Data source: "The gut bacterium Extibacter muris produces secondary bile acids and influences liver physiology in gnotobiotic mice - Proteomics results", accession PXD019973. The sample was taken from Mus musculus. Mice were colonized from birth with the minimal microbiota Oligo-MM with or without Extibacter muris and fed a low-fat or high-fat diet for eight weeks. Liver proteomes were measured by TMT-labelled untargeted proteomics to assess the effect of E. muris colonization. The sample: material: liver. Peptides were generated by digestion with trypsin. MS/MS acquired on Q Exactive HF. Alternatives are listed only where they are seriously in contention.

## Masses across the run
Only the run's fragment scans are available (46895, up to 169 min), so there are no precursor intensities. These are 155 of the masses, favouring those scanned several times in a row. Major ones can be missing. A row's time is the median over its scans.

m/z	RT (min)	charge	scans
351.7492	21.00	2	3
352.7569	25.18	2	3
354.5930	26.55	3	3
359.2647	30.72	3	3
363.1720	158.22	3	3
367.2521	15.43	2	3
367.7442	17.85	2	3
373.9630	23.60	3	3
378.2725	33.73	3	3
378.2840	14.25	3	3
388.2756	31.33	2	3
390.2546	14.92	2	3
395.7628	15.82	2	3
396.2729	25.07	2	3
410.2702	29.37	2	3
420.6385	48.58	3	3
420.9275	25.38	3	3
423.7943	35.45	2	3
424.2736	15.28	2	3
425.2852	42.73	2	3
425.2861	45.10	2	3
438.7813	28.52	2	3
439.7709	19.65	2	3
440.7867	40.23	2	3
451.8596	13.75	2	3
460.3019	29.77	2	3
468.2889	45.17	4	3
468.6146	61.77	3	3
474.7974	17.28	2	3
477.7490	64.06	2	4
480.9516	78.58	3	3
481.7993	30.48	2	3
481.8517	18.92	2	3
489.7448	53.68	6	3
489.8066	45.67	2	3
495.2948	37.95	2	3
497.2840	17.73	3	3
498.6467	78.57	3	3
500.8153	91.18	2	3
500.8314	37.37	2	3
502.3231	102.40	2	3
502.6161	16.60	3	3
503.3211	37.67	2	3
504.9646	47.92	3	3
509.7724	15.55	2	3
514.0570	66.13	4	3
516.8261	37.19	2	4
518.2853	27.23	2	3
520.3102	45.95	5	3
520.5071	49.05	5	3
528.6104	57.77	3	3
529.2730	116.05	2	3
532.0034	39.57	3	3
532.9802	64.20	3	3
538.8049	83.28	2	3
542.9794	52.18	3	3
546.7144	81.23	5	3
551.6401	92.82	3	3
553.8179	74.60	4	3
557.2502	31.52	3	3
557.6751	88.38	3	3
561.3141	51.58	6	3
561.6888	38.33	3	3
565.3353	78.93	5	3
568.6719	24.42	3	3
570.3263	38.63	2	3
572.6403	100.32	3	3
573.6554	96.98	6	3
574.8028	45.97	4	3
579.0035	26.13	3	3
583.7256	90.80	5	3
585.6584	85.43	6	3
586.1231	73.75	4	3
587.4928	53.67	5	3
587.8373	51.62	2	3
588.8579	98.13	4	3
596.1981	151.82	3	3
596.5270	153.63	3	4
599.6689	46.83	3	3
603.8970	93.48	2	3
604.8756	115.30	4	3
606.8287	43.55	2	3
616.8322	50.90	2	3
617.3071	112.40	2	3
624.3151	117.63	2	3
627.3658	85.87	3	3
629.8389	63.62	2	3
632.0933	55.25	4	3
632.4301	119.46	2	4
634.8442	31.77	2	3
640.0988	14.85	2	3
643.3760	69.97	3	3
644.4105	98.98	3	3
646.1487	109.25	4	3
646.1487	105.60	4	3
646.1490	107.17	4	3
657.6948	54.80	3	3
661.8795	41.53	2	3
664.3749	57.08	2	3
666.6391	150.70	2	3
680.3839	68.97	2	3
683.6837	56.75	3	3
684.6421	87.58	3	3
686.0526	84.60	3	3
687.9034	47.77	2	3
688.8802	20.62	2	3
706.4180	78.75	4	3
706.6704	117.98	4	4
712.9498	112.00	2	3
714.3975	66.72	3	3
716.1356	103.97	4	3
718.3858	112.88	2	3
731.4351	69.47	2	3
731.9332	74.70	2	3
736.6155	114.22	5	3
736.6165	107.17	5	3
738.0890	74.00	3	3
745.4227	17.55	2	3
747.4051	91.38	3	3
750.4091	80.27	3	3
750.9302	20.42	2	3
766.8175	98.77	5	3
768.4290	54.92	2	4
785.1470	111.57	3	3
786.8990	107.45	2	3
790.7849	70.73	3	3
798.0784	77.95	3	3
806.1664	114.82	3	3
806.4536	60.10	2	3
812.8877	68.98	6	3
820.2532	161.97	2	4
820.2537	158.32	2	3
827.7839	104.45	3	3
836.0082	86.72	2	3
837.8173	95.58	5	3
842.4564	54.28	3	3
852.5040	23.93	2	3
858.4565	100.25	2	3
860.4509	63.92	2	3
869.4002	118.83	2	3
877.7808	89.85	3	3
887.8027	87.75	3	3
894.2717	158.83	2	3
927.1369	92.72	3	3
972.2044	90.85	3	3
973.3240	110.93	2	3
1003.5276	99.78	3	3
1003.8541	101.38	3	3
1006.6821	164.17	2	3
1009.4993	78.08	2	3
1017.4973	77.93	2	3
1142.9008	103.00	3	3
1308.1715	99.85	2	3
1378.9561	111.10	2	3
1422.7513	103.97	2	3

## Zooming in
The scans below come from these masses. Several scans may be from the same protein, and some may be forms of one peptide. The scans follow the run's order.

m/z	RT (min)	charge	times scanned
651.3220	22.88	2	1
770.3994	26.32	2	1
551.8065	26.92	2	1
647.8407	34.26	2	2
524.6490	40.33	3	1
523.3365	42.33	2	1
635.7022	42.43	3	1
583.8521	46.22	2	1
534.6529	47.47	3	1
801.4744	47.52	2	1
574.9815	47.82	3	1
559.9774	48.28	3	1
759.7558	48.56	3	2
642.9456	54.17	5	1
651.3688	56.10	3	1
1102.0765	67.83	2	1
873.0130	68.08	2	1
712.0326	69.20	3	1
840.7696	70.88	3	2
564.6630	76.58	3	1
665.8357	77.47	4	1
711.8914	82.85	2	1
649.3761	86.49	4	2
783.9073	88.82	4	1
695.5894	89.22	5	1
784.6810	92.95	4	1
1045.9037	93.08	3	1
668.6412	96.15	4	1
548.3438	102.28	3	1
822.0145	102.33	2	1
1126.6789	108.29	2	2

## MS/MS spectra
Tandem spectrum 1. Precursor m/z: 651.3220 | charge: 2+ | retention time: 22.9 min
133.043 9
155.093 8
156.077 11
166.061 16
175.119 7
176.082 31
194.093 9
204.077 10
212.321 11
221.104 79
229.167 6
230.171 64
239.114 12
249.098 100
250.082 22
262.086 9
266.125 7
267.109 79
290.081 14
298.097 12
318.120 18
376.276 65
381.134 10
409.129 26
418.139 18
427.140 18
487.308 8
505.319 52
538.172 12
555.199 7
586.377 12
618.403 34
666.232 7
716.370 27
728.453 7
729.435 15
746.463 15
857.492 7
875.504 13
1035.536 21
Peptide call: EHC(+57.02)EQLEK(+229.16) (near certain)
Annotation: 133.043 imm(C(cam)), 230.171 intact tag, 239.114 a2, 249.098 b2-H2O, 262.086 internal C(+57.02)E-CO, 267.109 b2, 290.081 internal C(+57.02)E, 298.097 internal HC(+57.02), 376.276 y1, 409.129 b3-H2O, 418.139 internal C(+57.02)EQ, 427.140 b3, 487.308 y2-H2O, 505.319 y2, 538.172 b4-H2O, 555.199 internal HC(+57.02)EQ, 618.403 y3, 666.232 b5-H2O, 728.453 y4-H2O, 729.435 y4-NH3, 746.463 y4, 857.492 y5-H2O, 875.504 y5, 1035.536 y6

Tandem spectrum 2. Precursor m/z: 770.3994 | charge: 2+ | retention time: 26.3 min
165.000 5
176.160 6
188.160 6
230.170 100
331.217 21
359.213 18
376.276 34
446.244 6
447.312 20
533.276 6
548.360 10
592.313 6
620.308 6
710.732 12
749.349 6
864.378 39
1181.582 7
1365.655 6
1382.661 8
Peptide call: (+229.16)-ESSSEDQTAK(+229.16) (near certain)
Annotation: 230.170 intact tag, 331.217 a1, 359.213 b1, 376.276 y1, 446.244 b2, 447.312 y2, 533.276 b3, 548.360 y3, 592.313 a4, 620.308 b4, 749.349 b5, 864.378 b6, 1181.582 y9

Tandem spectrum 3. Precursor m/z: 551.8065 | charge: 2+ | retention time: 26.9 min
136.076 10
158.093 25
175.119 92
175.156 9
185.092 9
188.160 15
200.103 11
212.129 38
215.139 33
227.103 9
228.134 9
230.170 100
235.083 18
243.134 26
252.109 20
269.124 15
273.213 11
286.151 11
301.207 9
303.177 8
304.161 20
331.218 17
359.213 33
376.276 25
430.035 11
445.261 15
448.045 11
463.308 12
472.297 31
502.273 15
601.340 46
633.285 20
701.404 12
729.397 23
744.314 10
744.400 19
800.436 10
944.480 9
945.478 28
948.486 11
Peptide call: (+229.16)-ELEQAQR (near certain)
Annotation: 158.093 y1-NH3, 175.119 y1, 230.170 intact tag, 286.151 y2-NH3, 303.177 y2, 331.218 a1, 359.213 b1, 472.297 b2, 502.273 y4, 601.340 b3, 701.404 a4, 729.397 b4, 744.400 y6, 800.436 b5

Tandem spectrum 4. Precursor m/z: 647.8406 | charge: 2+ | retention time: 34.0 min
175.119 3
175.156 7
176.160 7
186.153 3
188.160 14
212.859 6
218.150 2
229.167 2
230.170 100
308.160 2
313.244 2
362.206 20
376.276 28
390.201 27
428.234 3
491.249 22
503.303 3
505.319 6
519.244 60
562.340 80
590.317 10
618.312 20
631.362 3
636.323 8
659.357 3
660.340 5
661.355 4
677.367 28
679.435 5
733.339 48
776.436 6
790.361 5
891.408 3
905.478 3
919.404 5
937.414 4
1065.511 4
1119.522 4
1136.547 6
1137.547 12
Peptide call: (+229.16)-C(+57.02)EVN(+0.98)GEK(+229.16) (near certain)
Annotation: 230.170 intact tag, 362.206 a1, 376.276 y1, 390.201 b1, 491.249 a2, 505.319 y2, 519.244 b2, 562.340 y3, 590.317 a3, 618.312 b3, 659.357 y4-H2O, 660.340 y4-NH3, 677.367 y4, 733.339 b4, 776.436 y5, 790.361 b5, 891.408 a6, 905.478 y6, 919.404 b6

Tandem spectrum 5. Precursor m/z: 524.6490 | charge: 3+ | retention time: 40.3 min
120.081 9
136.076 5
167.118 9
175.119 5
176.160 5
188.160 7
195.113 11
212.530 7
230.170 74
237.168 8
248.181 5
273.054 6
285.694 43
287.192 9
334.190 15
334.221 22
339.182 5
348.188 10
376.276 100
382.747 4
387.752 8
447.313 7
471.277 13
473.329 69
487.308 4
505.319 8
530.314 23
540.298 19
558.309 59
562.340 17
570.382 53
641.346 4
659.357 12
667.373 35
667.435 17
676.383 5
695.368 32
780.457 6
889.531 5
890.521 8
Peptide call: (+229.16)-GPSSHLPPPPK(+229.16) (near certain)
Annotation: 167.118 internal PP-CO, 195.113 internal PP, 230.170 intact tag, 237.168 y2^2, 285.694 y3^2, 287.192 b1, 334.221 y4^2, 339.182 b5-H2O^2, 348.188 b5^2, 376.276 y1, 382.747 y5^2, 471.277 b3, 473.329 y2, 530.314 a4, 540.298 b4-H2O, 558.309 b4, 570.382 y3, 667.373 a5, 667.435 y4, 695.368 b5

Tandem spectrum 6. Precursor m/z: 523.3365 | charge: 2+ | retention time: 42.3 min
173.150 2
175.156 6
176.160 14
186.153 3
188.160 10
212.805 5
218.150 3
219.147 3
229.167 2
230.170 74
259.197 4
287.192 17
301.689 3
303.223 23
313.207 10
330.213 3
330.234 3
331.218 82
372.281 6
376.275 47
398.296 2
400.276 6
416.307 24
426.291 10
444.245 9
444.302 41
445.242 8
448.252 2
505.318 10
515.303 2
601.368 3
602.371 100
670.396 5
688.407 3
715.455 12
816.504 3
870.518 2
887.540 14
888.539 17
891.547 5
Peptide call: (+229.16)-TITVVQR (toss-up); or (+229.16)-LTTGIRR (long shot)
The fragments do not clearly separate these candidates.
Annotation for the first candidate: 301.689 y5^2, 303.223 a1, 331.218 b1, 416.307 a2, 426.291 b2-H2O, 444.302 b2, 602.371 y5, 715.455 y6

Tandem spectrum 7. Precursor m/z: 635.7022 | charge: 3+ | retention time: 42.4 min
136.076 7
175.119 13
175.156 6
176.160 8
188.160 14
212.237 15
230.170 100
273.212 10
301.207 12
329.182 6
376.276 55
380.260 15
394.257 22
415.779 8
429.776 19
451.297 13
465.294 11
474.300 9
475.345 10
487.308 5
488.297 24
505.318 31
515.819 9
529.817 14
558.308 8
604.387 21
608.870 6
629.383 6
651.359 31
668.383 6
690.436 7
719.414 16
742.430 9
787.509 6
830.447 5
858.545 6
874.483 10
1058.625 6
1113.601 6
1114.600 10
Peptide call: (+229.16)-AK(+229.16)EAAEQDVEK(+229.16) (near certain)
Annotation: 230.170 intact tag, 273.212 a1, 301.207 b1, 376.276 y1, 394.257 b3^2, 429.776 b4^2, 465.294 b5^2, 487.308 y2-H2O, 505.318 y2, 529.817 b6^2, 604.387 y3, 629.383 internal K(+229.16)EAA, 651.359 b8^2, 719.414 y4, 787.509 b3, 830.447 y5-NH3, 858.545 b4, 1058.625 b6

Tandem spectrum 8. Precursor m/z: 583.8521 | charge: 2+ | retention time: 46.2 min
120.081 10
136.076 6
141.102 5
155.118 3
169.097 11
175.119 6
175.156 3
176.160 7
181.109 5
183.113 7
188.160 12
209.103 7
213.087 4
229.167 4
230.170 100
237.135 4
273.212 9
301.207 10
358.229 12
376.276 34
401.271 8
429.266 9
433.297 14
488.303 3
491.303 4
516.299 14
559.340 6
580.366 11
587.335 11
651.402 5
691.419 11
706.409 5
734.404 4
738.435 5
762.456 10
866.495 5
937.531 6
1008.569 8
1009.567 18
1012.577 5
Peptide call: (+229.16)-AGASAFGK(+229.16) (near certain)
Annotation: 120.081 imm(F), 230.170 intact tag, 273.212 a1, 301.207 b1, 358.229 b2, 376.276 y1, 401.271 a3, 429.266 b3, 433.297 y2, 488.303 a4, 516.299 b4, 559.340 a5, 580.366 y3, 587.335 b5, 651.402 y4, 706.409 a6, 734.404 b6, 738.435 y5, 866.495 y7

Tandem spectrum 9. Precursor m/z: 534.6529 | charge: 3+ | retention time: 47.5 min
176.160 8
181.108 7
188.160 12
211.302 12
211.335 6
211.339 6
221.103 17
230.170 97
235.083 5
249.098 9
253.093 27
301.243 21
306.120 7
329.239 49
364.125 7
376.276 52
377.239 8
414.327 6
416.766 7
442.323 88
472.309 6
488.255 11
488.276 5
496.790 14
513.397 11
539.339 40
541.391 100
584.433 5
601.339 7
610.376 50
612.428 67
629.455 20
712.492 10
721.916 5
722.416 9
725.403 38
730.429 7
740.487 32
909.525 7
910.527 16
Peptide call: (+229.16)-VLVAQHDAYK(+229.16) (near certain)
Annotation: 230.170 intact tag, 253.093 internal HD, 301.243 a1, 329.239 b1, 376.276 y1, 414.327 a2, 442.323 b2, 488.276 b7-NH3^2, 496.790 b7^2, 513.397 a3, 539.339 y2, 541.391 b3, 584.433 a4, 610.376 y3, 612.428 b4, 712.492 a5, 725.403 y4, 740.487 b5

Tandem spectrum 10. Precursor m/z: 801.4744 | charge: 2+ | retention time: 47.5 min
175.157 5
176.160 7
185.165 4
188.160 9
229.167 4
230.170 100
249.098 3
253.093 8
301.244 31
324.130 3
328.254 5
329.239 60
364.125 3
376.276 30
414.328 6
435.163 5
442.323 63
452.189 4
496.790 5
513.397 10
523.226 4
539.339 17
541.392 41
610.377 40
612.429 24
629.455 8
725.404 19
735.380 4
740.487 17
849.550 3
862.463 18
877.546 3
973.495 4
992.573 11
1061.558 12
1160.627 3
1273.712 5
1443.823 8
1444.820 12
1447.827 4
The same neutral mass as scan 9, in a different charge state and at about the same time. Shared peaks include scan 9's b3, b4, b5, b7^2, y1, y2, y3 and y4.
Peptide call: (+229.16)-VLVAQHDAYK(+229.16) (near certain)
Annotation: 230.170 intact tag, 253.093 internal HD, 301.244 a1, 324.130 internal HDA, 329.239 b1, 376.276 y1, 414.328 a2, 442.323 b2, 452.189 internal AQHD, 496.790 b7^2, 513.397 a3, 539.339 y2, 541.392 b3, 610.377 y3, 612.429 b4, 725.404 y4, 740.487 b5, 849.550 a6, 862.463 y5, 877.546 b6, 973.495 y6-NH3, 992.573 b7, 1061.558 y7, 1160.627 y8, 1273.712 y9

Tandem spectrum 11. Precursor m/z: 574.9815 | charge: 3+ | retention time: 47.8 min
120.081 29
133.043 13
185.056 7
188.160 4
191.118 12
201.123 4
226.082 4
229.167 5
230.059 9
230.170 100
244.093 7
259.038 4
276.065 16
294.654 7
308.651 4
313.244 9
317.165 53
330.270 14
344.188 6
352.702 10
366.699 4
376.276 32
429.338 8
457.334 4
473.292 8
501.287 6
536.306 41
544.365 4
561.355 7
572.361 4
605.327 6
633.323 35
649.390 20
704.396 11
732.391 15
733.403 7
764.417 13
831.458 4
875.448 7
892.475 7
Peptide call: C(+57.02)DK(+229.16)VVQDLC(+57.02)K(+229.16) (near certain)
Annotation: 133.043 a1, 230.170 intact tag, 244.093 internal QD, 276.065 b2, 308.651 b3-NH3^2, 317.165 b3^2, 366.699 b4^2, 376.276 y1, 429.338 internal K(+229.16)V-CO, 457.334 internal K(+229.16)V, 473.292 internal DK(+229.16), 536.306 y2, 572.361 internal DK(+229.16)V, 605.327 a3, 633.323 b3, 649.390 y3, 704.396 a4, 732.391 b4, 764.417 y4, 831.458 b5, 875.448 y5-NH3, 892.475 y5

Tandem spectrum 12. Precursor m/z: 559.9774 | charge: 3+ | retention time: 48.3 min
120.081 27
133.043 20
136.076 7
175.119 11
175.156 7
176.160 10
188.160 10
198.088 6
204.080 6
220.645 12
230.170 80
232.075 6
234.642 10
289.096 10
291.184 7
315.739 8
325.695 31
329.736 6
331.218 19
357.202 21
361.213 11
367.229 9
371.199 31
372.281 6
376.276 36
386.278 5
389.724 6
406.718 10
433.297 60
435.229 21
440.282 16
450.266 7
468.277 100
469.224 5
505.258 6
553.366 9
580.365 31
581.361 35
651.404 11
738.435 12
Relative to scan 8, this peptide measures about 511.22 Da heavier. The peaks in common include scan 8's y1, y2, y3, y4 and y5.
Peptide call: (+229.16)-THIC(+57.02)AGASAFGK(+229.16) (near certain)
Annotation: 120.081 imm(F), 133.043 imm(C(cam)), 204.080 internal C(+57.02)A-CO, 230.170 intact tag, 232.075 internal C(+57.02)A, 234.642 b2^2, 289.096 internal C(+57.02)AG, 291.184 b3^2, 331.218 b1, 371.199 b4^2, 376.276 y1, 406.718 b5^2, 433.297 y2, 435.229 b6^2, 440.282 a2, 450.266 b2-H2O, 468.277 b2, 505.258 b8-H2O^2, 553.366 a3, 580.365 y3, 581.361 b3, 651.404 y4, 738.435 y5

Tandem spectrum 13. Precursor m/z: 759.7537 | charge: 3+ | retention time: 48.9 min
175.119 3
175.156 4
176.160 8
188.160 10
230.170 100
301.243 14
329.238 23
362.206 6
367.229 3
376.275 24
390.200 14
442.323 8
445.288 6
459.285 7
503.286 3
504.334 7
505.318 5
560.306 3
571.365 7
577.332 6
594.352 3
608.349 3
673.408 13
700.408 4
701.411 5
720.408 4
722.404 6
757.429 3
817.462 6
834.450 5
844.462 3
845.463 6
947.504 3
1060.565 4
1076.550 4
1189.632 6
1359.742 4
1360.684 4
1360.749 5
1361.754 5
Peptide call: (+229.16)-C(+57.02)IGK(+229.16)PGGSLDNSEQK(+229.16) (near certain)
Annotation: 230.170 intact tag, 362.206 a1, 376.275 y1, 390.200 b1, 459.285 b4^2, 503.286 b2, 504.334 y2, 560.306 b3, 608.349 b8^2, 720.408 y4, 722.404 b10^2, 834.450 y5, 1360.684 y11
Apparently also in the isolation window: (+229.16)-VIEEGSPAEK(+229.16), 2+, precursor 758.94. Ions: 442.323 b2, 505.318 y2, 571.365 b3, 673.408 y4, 700.408 b4, 757.429 b5, 817.462 y6, 844.462 b6

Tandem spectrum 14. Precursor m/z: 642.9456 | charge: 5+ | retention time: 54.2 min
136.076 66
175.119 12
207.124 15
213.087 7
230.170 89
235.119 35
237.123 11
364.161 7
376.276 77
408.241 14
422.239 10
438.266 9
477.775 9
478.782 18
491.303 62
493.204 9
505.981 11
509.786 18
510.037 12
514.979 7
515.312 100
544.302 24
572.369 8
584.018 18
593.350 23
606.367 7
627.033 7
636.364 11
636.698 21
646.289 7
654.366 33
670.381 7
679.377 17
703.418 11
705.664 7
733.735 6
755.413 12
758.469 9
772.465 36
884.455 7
Peptide call: (+229.16)-RPTC(+57.02)VIMVK(+229.16)PHEEYQETYDK(+229.16) (near certain)
Annotation: 136.076 imm(Y), 207.124 internal PH-CO, 230.170 intact tag, 235.119 internal PH, 364.161 internal PHE, 376.276 y1, 422.239 b5^2, 478.782 b6^2, 491.303 y2, 493.204 internal PHEE, 515.312 b9^3, 544.302 b7^2, 593.350 b11^3, 636.364 b12^3, 636.698 b12^3 M+1, 654.366 y3, 679.377 b13^3, 733.735 b14^3, 755.413 y4, 772.465 b9^2, 884.455 y5

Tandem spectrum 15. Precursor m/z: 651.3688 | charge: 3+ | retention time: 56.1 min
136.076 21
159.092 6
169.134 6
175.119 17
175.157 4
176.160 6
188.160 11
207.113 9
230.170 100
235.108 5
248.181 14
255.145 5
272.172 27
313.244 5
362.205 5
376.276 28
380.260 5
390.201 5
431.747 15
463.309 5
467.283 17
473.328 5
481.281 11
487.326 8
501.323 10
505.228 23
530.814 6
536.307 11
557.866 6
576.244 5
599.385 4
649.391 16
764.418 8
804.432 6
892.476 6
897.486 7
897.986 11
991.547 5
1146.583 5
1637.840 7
Relative to scan 11, the neutral mass is about 229.16 Da heavier. Recurring here: scan 11's y1, y2, y3, y4 and y5. Moved by the same mass, divided by the ion's charge: scan 11's b2 to 505.228, b3^2 to 431.747, b4^2 to 481.281.
Peptide call: (+229.16)-C(+57.02)DK(+229.16)VVQDLC(+57.02)K(+229.16) (near certain)
Annotation: 230.170 intact tag, 362.205 a1, 376.276 y1, 390.201 b1, 431.747 b3^2, 481.281 b4^2, 505.228 b2, 530.814 b5^2, 536.307 y2, 649.391 y3, 764.418 y4, 892.476 y5, 991.547 y6

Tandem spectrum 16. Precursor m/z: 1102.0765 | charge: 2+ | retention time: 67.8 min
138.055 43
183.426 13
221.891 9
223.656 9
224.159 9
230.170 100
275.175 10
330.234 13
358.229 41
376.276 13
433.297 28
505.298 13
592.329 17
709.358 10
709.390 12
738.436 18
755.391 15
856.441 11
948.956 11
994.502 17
Relative to scan 12, this peptide measures about 525.23 Da heavier. Recurring here: scan 12's y1, y2 and y5. Shifted by that mass: that scan's b1 to 856.441 (b5 here).
Peptide call: (+229.16)-QFSYTHIC(+57.02)AGASAFGK(+229.16) (near certain)
Annotation: 230.170 intact tag, 330.234 a1, 358.229 b1, 376.276 y1, 433.297 y2, 505.298 b2, 592.329 b3, 738.436 y5, 755.391 b4, 856.441 b5

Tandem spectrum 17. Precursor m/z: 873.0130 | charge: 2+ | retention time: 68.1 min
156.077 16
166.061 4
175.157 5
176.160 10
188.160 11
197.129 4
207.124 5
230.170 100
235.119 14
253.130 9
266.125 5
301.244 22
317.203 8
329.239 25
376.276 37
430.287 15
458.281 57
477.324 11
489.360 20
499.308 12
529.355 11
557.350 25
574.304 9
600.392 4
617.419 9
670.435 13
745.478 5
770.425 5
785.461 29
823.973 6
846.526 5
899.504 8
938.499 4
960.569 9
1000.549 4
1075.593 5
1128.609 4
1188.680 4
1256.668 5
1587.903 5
Peptide call: (+229.16)-VEVLDNTQQLK(+229.16) (near certain)
Annotation: 230.170 intact tag, 301.244 a1, 329.239 b1, 376.276 y1, 430.287 a2, 458.281 b2, 489.360 y2, 529.355 a3, 557.350 b3, 600.392 y3-NH3, 617.419 y3, 670.435 b4, 745.478 y4, 785.461 b5, 846.526 y5, 899.504 b6, 960.569 y6, 1000.549 b7, 1075.593 y7, 1128.609 b8, 1188.680 y8, 1256.668 b9

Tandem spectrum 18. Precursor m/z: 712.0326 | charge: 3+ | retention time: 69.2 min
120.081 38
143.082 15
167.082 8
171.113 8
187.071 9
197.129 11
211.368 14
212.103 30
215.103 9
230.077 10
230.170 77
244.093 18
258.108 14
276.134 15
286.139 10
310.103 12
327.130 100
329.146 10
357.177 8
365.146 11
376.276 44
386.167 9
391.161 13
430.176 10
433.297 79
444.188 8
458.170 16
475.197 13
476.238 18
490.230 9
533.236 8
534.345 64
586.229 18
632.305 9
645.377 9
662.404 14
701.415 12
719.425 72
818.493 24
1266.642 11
Peptide call: AAVDAGFVPNDMQVGQTGK(+229.16) (near certain)
Annotation: 120.081 imm(F), 143.082 b2, 171.113 internal AV, 187.071 internal DA, 197.129 internal VP, 212.103 internal PN, 215.103 internal VD, 230.077 internal ND, 230.170 intact tag, 244.093 internal DAG, 276.134 internal AGF, 286.139 internal AVD, 327.130 internal PND, 357.177 b4, 376.276 y1, 391.161 internal DAGF, 433.297 y2, 458.170 internal PNDM, 534.345 y3, 586.229 internal PNDMQ, 632.305 b7, 645.377 y4-NH3, 662.404 y4, 701.415 y5-H2O, 719.425 y5, 818.493 y6

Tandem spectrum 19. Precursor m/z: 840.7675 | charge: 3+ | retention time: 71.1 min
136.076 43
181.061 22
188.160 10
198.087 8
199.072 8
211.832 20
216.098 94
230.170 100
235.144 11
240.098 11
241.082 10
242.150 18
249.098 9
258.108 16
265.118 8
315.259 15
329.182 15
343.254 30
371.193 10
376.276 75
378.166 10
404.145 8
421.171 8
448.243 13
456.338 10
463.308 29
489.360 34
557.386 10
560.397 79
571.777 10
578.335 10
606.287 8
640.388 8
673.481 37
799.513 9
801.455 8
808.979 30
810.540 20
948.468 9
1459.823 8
Peptide call: (+229.16)-SMPTSQSHGSLTAELWDSK(+229.16) (very likely)
Annotation: 230.170 intact tag, 376.276 y1, 448.243 b2, 463.308 y2, 571.777 b9^2, 578.335 y3, 606.287 b10-H2O^2, 948.468 b7

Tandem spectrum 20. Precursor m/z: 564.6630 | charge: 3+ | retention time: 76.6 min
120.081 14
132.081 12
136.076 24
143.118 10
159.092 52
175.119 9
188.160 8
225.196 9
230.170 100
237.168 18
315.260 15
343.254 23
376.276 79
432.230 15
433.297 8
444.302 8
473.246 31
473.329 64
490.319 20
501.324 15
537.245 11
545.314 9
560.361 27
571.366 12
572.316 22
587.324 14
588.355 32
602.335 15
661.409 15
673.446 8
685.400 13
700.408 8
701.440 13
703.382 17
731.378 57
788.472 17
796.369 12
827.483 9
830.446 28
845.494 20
Peptide call: (+229.16)-LTGSLSGWTSPK(+229.16) (near certain)
Annotation: 159.092 imm(W), 230.170 intact tag, 237.168 y2^2, 315.260 a1, 343.254 b1, 376.276 y1, 444.302 b2, 473.329 y2, 501.324 b3, 560.361 y3, 587.324 y9-H2O^2, 588.355 b4, 661.409 y4, 673.446 a5, 701.440 b5, 788.472 b6, 827.483 b7-H2O, 845.494 b7

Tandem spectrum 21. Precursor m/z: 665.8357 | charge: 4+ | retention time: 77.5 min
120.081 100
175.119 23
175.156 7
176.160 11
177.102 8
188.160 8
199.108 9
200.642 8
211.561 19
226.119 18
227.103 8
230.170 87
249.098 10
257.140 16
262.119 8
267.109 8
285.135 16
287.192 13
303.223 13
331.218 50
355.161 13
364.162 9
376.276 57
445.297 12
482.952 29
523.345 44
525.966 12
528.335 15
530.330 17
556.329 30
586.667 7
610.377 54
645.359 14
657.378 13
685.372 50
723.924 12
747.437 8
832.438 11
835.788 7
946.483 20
Peptide call: (+229.16)-TPQEFNPEHFLDDNHSFK(+229.16) (near certain)
Annotation: 120.081 imm(F), 199.108 internal PE-CO, 226.119 internal PQ, 227.103 internal PE, 230.170 intact tag, 249.098 internal EH-H2O, 257.140 internal HF-CO, 262.119 internal FN, 267.109 internal EH, 285.135 internal HF, 303.223 a1, 331.218 b1, 355.161 internal PQE, 364.162 internal PEH, 376.276 y1, 523.345 y2, 528.335 a3, 556.329 b3, 610.377 y3, 657.378 a4, 685.372 b4, 747.437 y4, 832.438 b5, 946.483 b6

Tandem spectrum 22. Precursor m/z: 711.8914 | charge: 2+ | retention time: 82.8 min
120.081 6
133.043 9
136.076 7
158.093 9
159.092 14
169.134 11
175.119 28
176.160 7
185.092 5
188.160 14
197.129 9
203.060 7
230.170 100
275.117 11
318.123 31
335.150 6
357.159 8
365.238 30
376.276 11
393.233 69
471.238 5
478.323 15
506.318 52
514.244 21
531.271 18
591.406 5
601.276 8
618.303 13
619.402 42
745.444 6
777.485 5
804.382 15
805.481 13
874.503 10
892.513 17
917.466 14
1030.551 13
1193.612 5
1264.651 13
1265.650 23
Peptide call: (+229.16)-YIIWSPVC(+57.02)R (near certain)
Annotation: 133.043 imm(C(cam)), 136.076 imm(Y), 158.093 y1-NH3, 159.092 imm(W), 169.134 internal PV-CO, 175.119 y1, 185.092 internal SP, 197.129 internal PV, 230.170 intact tag, 318.123 y2-NH3, 335.150 y2, 357.159 internal PVC(+57.02), 365.238 a1, 393.233 b1, 478.323 a2, 506.318 b2, 514.244 y4-NH3, 531.271 y4, 591.406 a3, 601.276 y5-NH3, 618.303 y5, 619.402 b3, 777.485 a4, 804.382 y6, 805.481 b4, 874.503 b5-H2O, 892.513 b5, 917.466 y7, 1030.551 y8

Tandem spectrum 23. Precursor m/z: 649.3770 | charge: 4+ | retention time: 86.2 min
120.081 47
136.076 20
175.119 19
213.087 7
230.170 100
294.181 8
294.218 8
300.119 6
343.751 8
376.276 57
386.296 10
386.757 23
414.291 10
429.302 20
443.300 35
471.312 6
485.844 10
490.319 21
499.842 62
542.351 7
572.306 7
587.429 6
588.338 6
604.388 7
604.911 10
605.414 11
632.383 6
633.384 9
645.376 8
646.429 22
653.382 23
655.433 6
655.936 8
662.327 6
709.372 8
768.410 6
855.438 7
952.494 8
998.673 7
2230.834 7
Peptide call: (+229.16)-K(+229.16)QGLLPLTFADPSDYNK(+229.16) (near certain)
Annotation: 120.081 imm(F), 136.076 imm(Y), 213.087 internal DP, 230.170 intact tag, 294.218 b1^2, 300.119 internal DPS, 376.276 y1, 386.757 b3^2, 443.300 b4^2, 490.319 y2, 499.842 b5^2, 587.429 b1, 604.911 b7^2, 605.414 b7^2 M+1, 646.429 b8-H2O^2, 653.382 y3, 655.433 b8^2, 655.936 b8^2 M+1, 768.410 y4, 855.438 y5, 952.494 y6, 998.673 b5

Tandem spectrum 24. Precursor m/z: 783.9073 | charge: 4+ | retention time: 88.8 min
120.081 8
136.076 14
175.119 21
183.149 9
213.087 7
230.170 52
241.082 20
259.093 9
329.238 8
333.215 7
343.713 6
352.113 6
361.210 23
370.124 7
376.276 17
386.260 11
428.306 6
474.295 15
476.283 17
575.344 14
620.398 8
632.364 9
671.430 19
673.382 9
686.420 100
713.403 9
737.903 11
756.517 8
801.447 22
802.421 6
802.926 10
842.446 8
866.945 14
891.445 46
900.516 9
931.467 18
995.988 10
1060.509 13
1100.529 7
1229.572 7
Peptide call: (+229.16)-MLTGSGDPK(+229.16)EEEEEELVDPLTTVR (near certain)
Annotation: 175.119 y1, 213.087 internal DP, 230.170 intact tag, 241.082 internal EE-H2O, 259.093 internal EE, 333.215 a1, 343.713 y6^2, 361.210 b1, 474.295 b2, 476.283 y4, 575.344 b3, 632.364 b4, 673.382 b9^2, 686.420 y6, 713.403 internal PK(+229.16)EE, 737.903 b10^2, 801.447 y7, 802.421 b11^2, 802.926 b11^2 M+1, 842.446 internal PK(+229.16)EEE, 866.945 b12^2, 891.445 b7, 900.516 y8, 931.467 b13^2, 995.988 b14^2, 1060.509 b15^2

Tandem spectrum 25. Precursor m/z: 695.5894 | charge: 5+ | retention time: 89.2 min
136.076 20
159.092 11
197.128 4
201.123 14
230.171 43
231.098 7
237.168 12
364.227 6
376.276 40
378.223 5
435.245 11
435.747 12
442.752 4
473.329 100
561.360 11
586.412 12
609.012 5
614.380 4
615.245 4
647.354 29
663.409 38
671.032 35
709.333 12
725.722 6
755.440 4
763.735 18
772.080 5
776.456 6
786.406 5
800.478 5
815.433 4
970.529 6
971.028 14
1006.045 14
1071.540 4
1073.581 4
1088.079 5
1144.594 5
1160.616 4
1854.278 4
Peptide call: (+229.16)-IQFHNVK(+229.16)PEC(+57.02)LDAYNSLTEAVLPK(+229.16) (very likely)
Annotation: 136.076 imm(Y), 201.123 internal SL, 230.171 intact tag, 231.098 internal TE, 237.168 y2^2, 376.276 y1, 378.223 b4^2, 435.245 b5^2, 435.747 b5^2 M+1, 473.329 y2, 586.412 y3, 609.012 b11^3, 615.245 internal PEC(+57.02)LD, 647.354 b12^3, 663.409 b7^2, 671.032 b13^3, 755.440 b4, 776.456 b9^2, 970.529 b12^2, 1006.045 b13^2, 1144.594 b15^2

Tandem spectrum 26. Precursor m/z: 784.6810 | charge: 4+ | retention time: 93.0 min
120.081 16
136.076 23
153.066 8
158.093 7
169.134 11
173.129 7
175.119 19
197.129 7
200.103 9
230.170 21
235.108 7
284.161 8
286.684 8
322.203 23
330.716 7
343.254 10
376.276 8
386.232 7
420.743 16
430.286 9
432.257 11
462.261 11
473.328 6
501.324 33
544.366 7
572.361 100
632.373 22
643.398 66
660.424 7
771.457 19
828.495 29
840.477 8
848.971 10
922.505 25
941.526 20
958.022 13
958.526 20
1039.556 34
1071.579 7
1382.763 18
Peptide call: (+229.16)-LSAAAQSTVYAFSARPLTGGEPVSLGSLR (near certain)
Annotation: 120.081 imm(F), 136.076 imm(Y), 158.093 y1-NH3, 169.134 internal PV-CO, 175.119 y1, 197.129 internal PV, 200.103 internal AQ, 230.170 intact tag, 235.108 internal YA, 284.161 internal PVS, 343.254 b1, 430.286 b2, 432.257 y4, 473.328 a3, 501.324 b3, 544.366 a4, 572.361 b4, 632.373 y6, 643.398 b5, 771.457 b6, 828.495 y8, 840.477 b7-H2O, 848.971 y17^2, 922.505 y18^2, 941.526 b8-H2O, 958.022 y19^2, 958.526 y19^2 M+1, 1039.556 y20^2, 1071.579 y11, 1382.763 y14

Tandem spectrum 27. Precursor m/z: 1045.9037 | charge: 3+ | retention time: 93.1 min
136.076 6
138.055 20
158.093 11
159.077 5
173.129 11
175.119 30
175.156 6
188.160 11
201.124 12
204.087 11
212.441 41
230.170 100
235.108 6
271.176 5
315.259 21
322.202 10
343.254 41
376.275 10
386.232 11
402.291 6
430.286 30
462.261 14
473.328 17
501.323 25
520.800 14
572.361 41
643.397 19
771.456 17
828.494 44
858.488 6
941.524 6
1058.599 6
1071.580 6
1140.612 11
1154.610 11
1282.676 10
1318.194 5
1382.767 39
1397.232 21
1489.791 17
Same neutral mass as scan 26, at another charge and at about the same time. Shared peaks include scan 26's b3, b4, b5, b6, y1, y8, y11 and y14.
Peptide call: (+229.16)-LSAAAQSTVYAFSARPLTGGEPVSLGSLR (very likely)
Annotation: 136.076 imm(Y), 158.093 y1-NH3, 159.077 internal SA, 173.129 internal TV-CO, 175.119 y1, 201.124 internal TV, 230.170 intact tag, 235.108 internal YA, 271.176 y2-NH3, 315.259 a1, 343.254 b1, 402.291 a2, 430.286 b2, 473.328 a3, 501.323 b3, 572.361 b4, 643.397 b5, 771.456 b6, 828.494 y8, 858.488 b7, 941.524 b8-H2O, 1058.599 b9, 1071.580 y11, 1154.610 b21^2, 1282.676 y25^2, 1318.194 y26^2, 1382.767 y14, 1397.232 y28^2

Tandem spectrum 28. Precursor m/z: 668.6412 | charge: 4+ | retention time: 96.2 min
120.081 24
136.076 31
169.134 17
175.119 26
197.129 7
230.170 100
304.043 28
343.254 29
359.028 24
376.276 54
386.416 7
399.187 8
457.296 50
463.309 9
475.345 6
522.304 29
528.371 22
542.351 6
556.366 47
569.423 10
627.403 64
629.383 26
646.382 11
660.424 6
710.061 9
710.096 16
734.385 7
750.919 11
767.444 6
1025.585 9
Peptide call: (+229.16)-LNVAPVSDIIEIK(+229.16)SPDTFVR (near certain)
Annotation: 120.081 imm(F), 169.134 internal PV-CO, 175.119 y1, 197.129 internal PV, 230.170 intact tag, 343.254 b1, 399.187 internal PVSD, 457.296 b2, 522.304 y4, 528.371 a3, 542.351 internal K(+229.16)SP, 556.366 b3, 627.403 b4, 646.382 y9^2, 734.385 y6, 767.444 y11^2, 1025.585 b8

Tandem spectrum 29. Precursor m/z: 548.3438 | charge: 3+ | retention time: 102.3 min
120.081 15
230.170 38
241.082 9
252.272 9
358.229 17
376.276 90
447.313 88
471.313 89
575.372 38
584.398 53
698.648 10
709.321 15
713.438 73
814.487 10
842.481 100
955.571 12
Peptide call: (+229.16)-GALIEELLQAK(+229.16) (near certain)
Annotation: 230.170 intact tag, 358.229 b2, 376.276 y1, 447.313 y2, 471.313 b3, 575.372 y3, 584.398 b4, 713.438 b5, 814.487 a6, 842.481 b6, 955.571 b7

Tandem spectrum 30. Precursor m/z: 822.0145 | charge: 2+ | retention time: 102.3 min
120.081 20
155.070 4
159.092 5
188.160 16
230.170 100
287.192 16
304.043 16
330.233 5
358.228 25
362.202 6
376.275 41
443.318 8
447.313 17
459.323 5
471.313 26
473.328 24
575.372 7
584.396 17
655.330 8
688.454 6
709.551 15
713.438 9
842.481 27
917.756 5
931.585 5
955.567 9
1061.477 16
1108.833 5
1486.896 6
Same neutral mass as scan 29, in a different charge state and at about the same time. Shared peaks include that scan's b3, b4, b5, b6, b7, y1, y2 and y3.
Peptide call: (+229.16)-GALIEELLQAK(+229.16) (near certain)
Annotation: 230.170 intact tag, 287.192 b1, 330.233 a2, 358.228 b2, 376.275 y1, 443.318 a3, 447.313 y2, 471.313 b3, 575.372 y3, 584.396 b4, 688.454 y4, 713.438 b5, 842.481 b6, 955.567 b7

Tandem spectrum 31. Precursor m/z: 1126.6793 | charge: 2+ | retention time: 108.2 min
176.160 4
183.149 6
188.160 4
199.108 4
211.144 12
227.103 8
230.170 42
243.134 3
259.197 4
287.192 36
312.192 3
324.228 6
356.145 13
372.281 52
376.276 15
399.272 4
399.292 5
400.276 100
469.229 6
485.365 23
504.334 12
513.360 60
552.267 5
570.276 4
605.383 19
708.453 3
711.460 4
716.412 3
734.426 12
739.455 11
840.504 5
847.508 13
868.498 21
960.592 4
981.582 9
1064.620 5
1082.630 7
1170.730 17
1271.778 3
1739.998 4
Peptide call: (+229.16)-GLLPEELTPLILETQK(+229.16) (near certain)
Annotation: 183.149 internal LP-CO, 199.108 internal TP, 211.144 internal LP, 227.103 internal PE, 230.170 intact tag, 243.134 internal EL, 259.197 a1, 287.192 b1, 312.192 internal LTP, 324.228 internal LLP, 356.145 internal PEE, 372.281 a2, 376.276 y1, 400.276 b2, 469.229 internal LPEE, 485.365 a3, 504.334 y2, 513.360 b3, 570.276 internal PEELT, 605.383 y3, 711.460 a5, 716.412 y4-H2O, 734.426 y4, 739.455 b5, 840.504 a6, 847.508 y5, 868.498 b6, 960.592 y6, 981.582 b7, 1064.620 b8-H2O, 1082.630 b8, 1170.730 y8, 1271.778 y9, 1739.998 y13

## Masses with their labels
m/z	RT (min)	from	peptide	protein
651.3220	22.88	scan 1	EHC(+57.02)EQLEK(+229.16)	Uqcrh
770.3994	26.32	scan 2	(+229.16)-ESSSEDQTAK(+229.16)	Prrc2c
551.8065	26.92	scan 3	(+229.16)-ELEQAQR	a variant or close relative of Cgnl1
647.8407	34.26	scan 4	(+229.16)-C(+57.02)EVN(+0.98)GEK(+229.16)	Gpx1
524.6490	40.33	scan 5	(+229.16)-GPSSHLPPPPK(+229.16)	Prrc2c
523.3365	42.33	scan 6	(+229.16)-TITVVQR (uncertain)	-
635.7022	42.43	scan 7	(+229.16)-AK(+229.16)EAAEQDVEK(+229.16)	Rpl13
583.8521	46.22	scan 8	(+229.16)-AGASAFGK(+229.16)	Etfa
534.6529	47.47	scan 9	(+229.16)-VLVAQHDAYK(+229.16)	Etfa
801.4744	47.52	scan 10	(+229.16)-VLVAQHDAYK(+229.16)	Etfa
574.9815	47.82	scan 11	C(+57.02)DK(+229.16)VVQDLC(+57.02)K(+229.16)	Etfa
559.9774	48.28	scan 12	(+229.16)-THIC(+57.02)AGASAFGK(+229.16)	Etfa
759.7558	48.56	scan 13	(+229.16)-C(+57.02)IGK(+229.16)PGGSLDNSEQK(+229.16)	Timm13
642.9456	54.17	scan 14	(+229.16)-RPTC(+57.02)VIMVK(+229.16)PHEEYQETYDK(+229.16)	Nhp2
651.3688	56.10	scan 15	(+229.16)-C(+57.02)DK(+229.16)VVQDLC(+57.02)K(+229.16)	Etfa
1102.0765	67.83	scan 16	(+229.16)-QFSYTHIC(+57.02)AGASAFGK(+229.16)	Etfa
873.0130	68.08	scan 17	(+229.16)-VEVLDNTQQLK(+229.16)	Pah
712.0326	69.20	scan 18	AAVDAGFVPNDMQVGQTGK(+229.16)	Etfa
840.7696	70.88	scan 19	(+229.16)-SMPTSQSHGSLTAELWDSK(+229.16)	Prrc2c
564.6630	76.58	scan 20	(+229.16)-LTGSLSGWTSPK(+229.16)	Aco2
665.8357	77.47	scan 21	(+229.16)-TPQEFNPEHFLDDNHSFK(+229.16)	Cyp2f2
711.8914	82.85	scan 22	(+229.16)-YIIWSPVC(+57.02)R	Gpx1
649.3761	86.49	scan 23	(+229.16)-K(+229.16)QGLLPLTFADPSDYNK(+229.16)	Aco2
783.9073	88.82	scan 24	(+229.16)-MLTGSGDPK(+229.16)EEEEEELVDPLTTVR	Uqcrh
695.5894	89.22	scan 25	(+229.16)-IQFHNVK(+229.16)PEC(+57.02)LDAYNSLTEAVLPK(+229.16)	Nipsnap1
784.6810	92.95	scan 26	(+229.16)-LSAAAQSTVYAFSARPLTGGEPVSLGSLR	Gpx1
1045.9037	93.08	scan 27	(+229.16)-LSAAAQSTVYAFSARPLTGGEPVSLGSLR	Gpx1
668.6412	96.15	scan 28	(+229.16)-LNVAPVSDIIEIK(+229.16)SPDTFVR	Etfa
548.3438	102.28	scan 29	(+229.16)-GALIEELLQAK(+229.16)	Cgnl1
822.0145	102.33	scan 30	(+229.16)-GALIEELLQAK(+229.16)	Cgnl1
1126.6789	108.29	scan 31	(+229.16)-GLLPEELTPLILETQK(+229.16)	Etfa

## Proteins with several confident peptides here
- Scans 1 and 24: 2 peptides of Cytochrome b-c1 complex subunit 6, mitochondrial (Uqcrh, P99028). These scans cover residues 9-40 of its 89 residues.
- Scans 2, 5 and 19: 3 peptides of Protein PRRC2C (Prrc2c, Q3TLH4). These scans cover residues 348-357, 402-412 and 1929-1947 of its 2846 residues.
- Scans 3, 29 and 30: 2 peptides of Cingulin-like protein 1 (Cgnl1, Q6AW69) or of its close relatives.
- Scans 4, 22, 26 and 27: 3 peptides of Glutathione peroxidase 1 (Gpx1, P11352). These scans cover residues 6-34, 113-119 and 147-155 of its 201 residues.
- Scans 8, 9, 10, 11, 12, 15, 16, 18, 28 and 31: 8 peptides of Electron transfer flavoprotein subunit alpha, mitochondrial (Etfa, Q99LC5). These scans cover residues 60-69, 76-117, 127-146 and 250-268 of its 333 residues.
- Scans 20 and 23: 2 peptides of Aconitate hydratase, mitochondrial (Aco2, Q99KI0). These scans cover residues 234-245 and 701-717 of its 780 residues.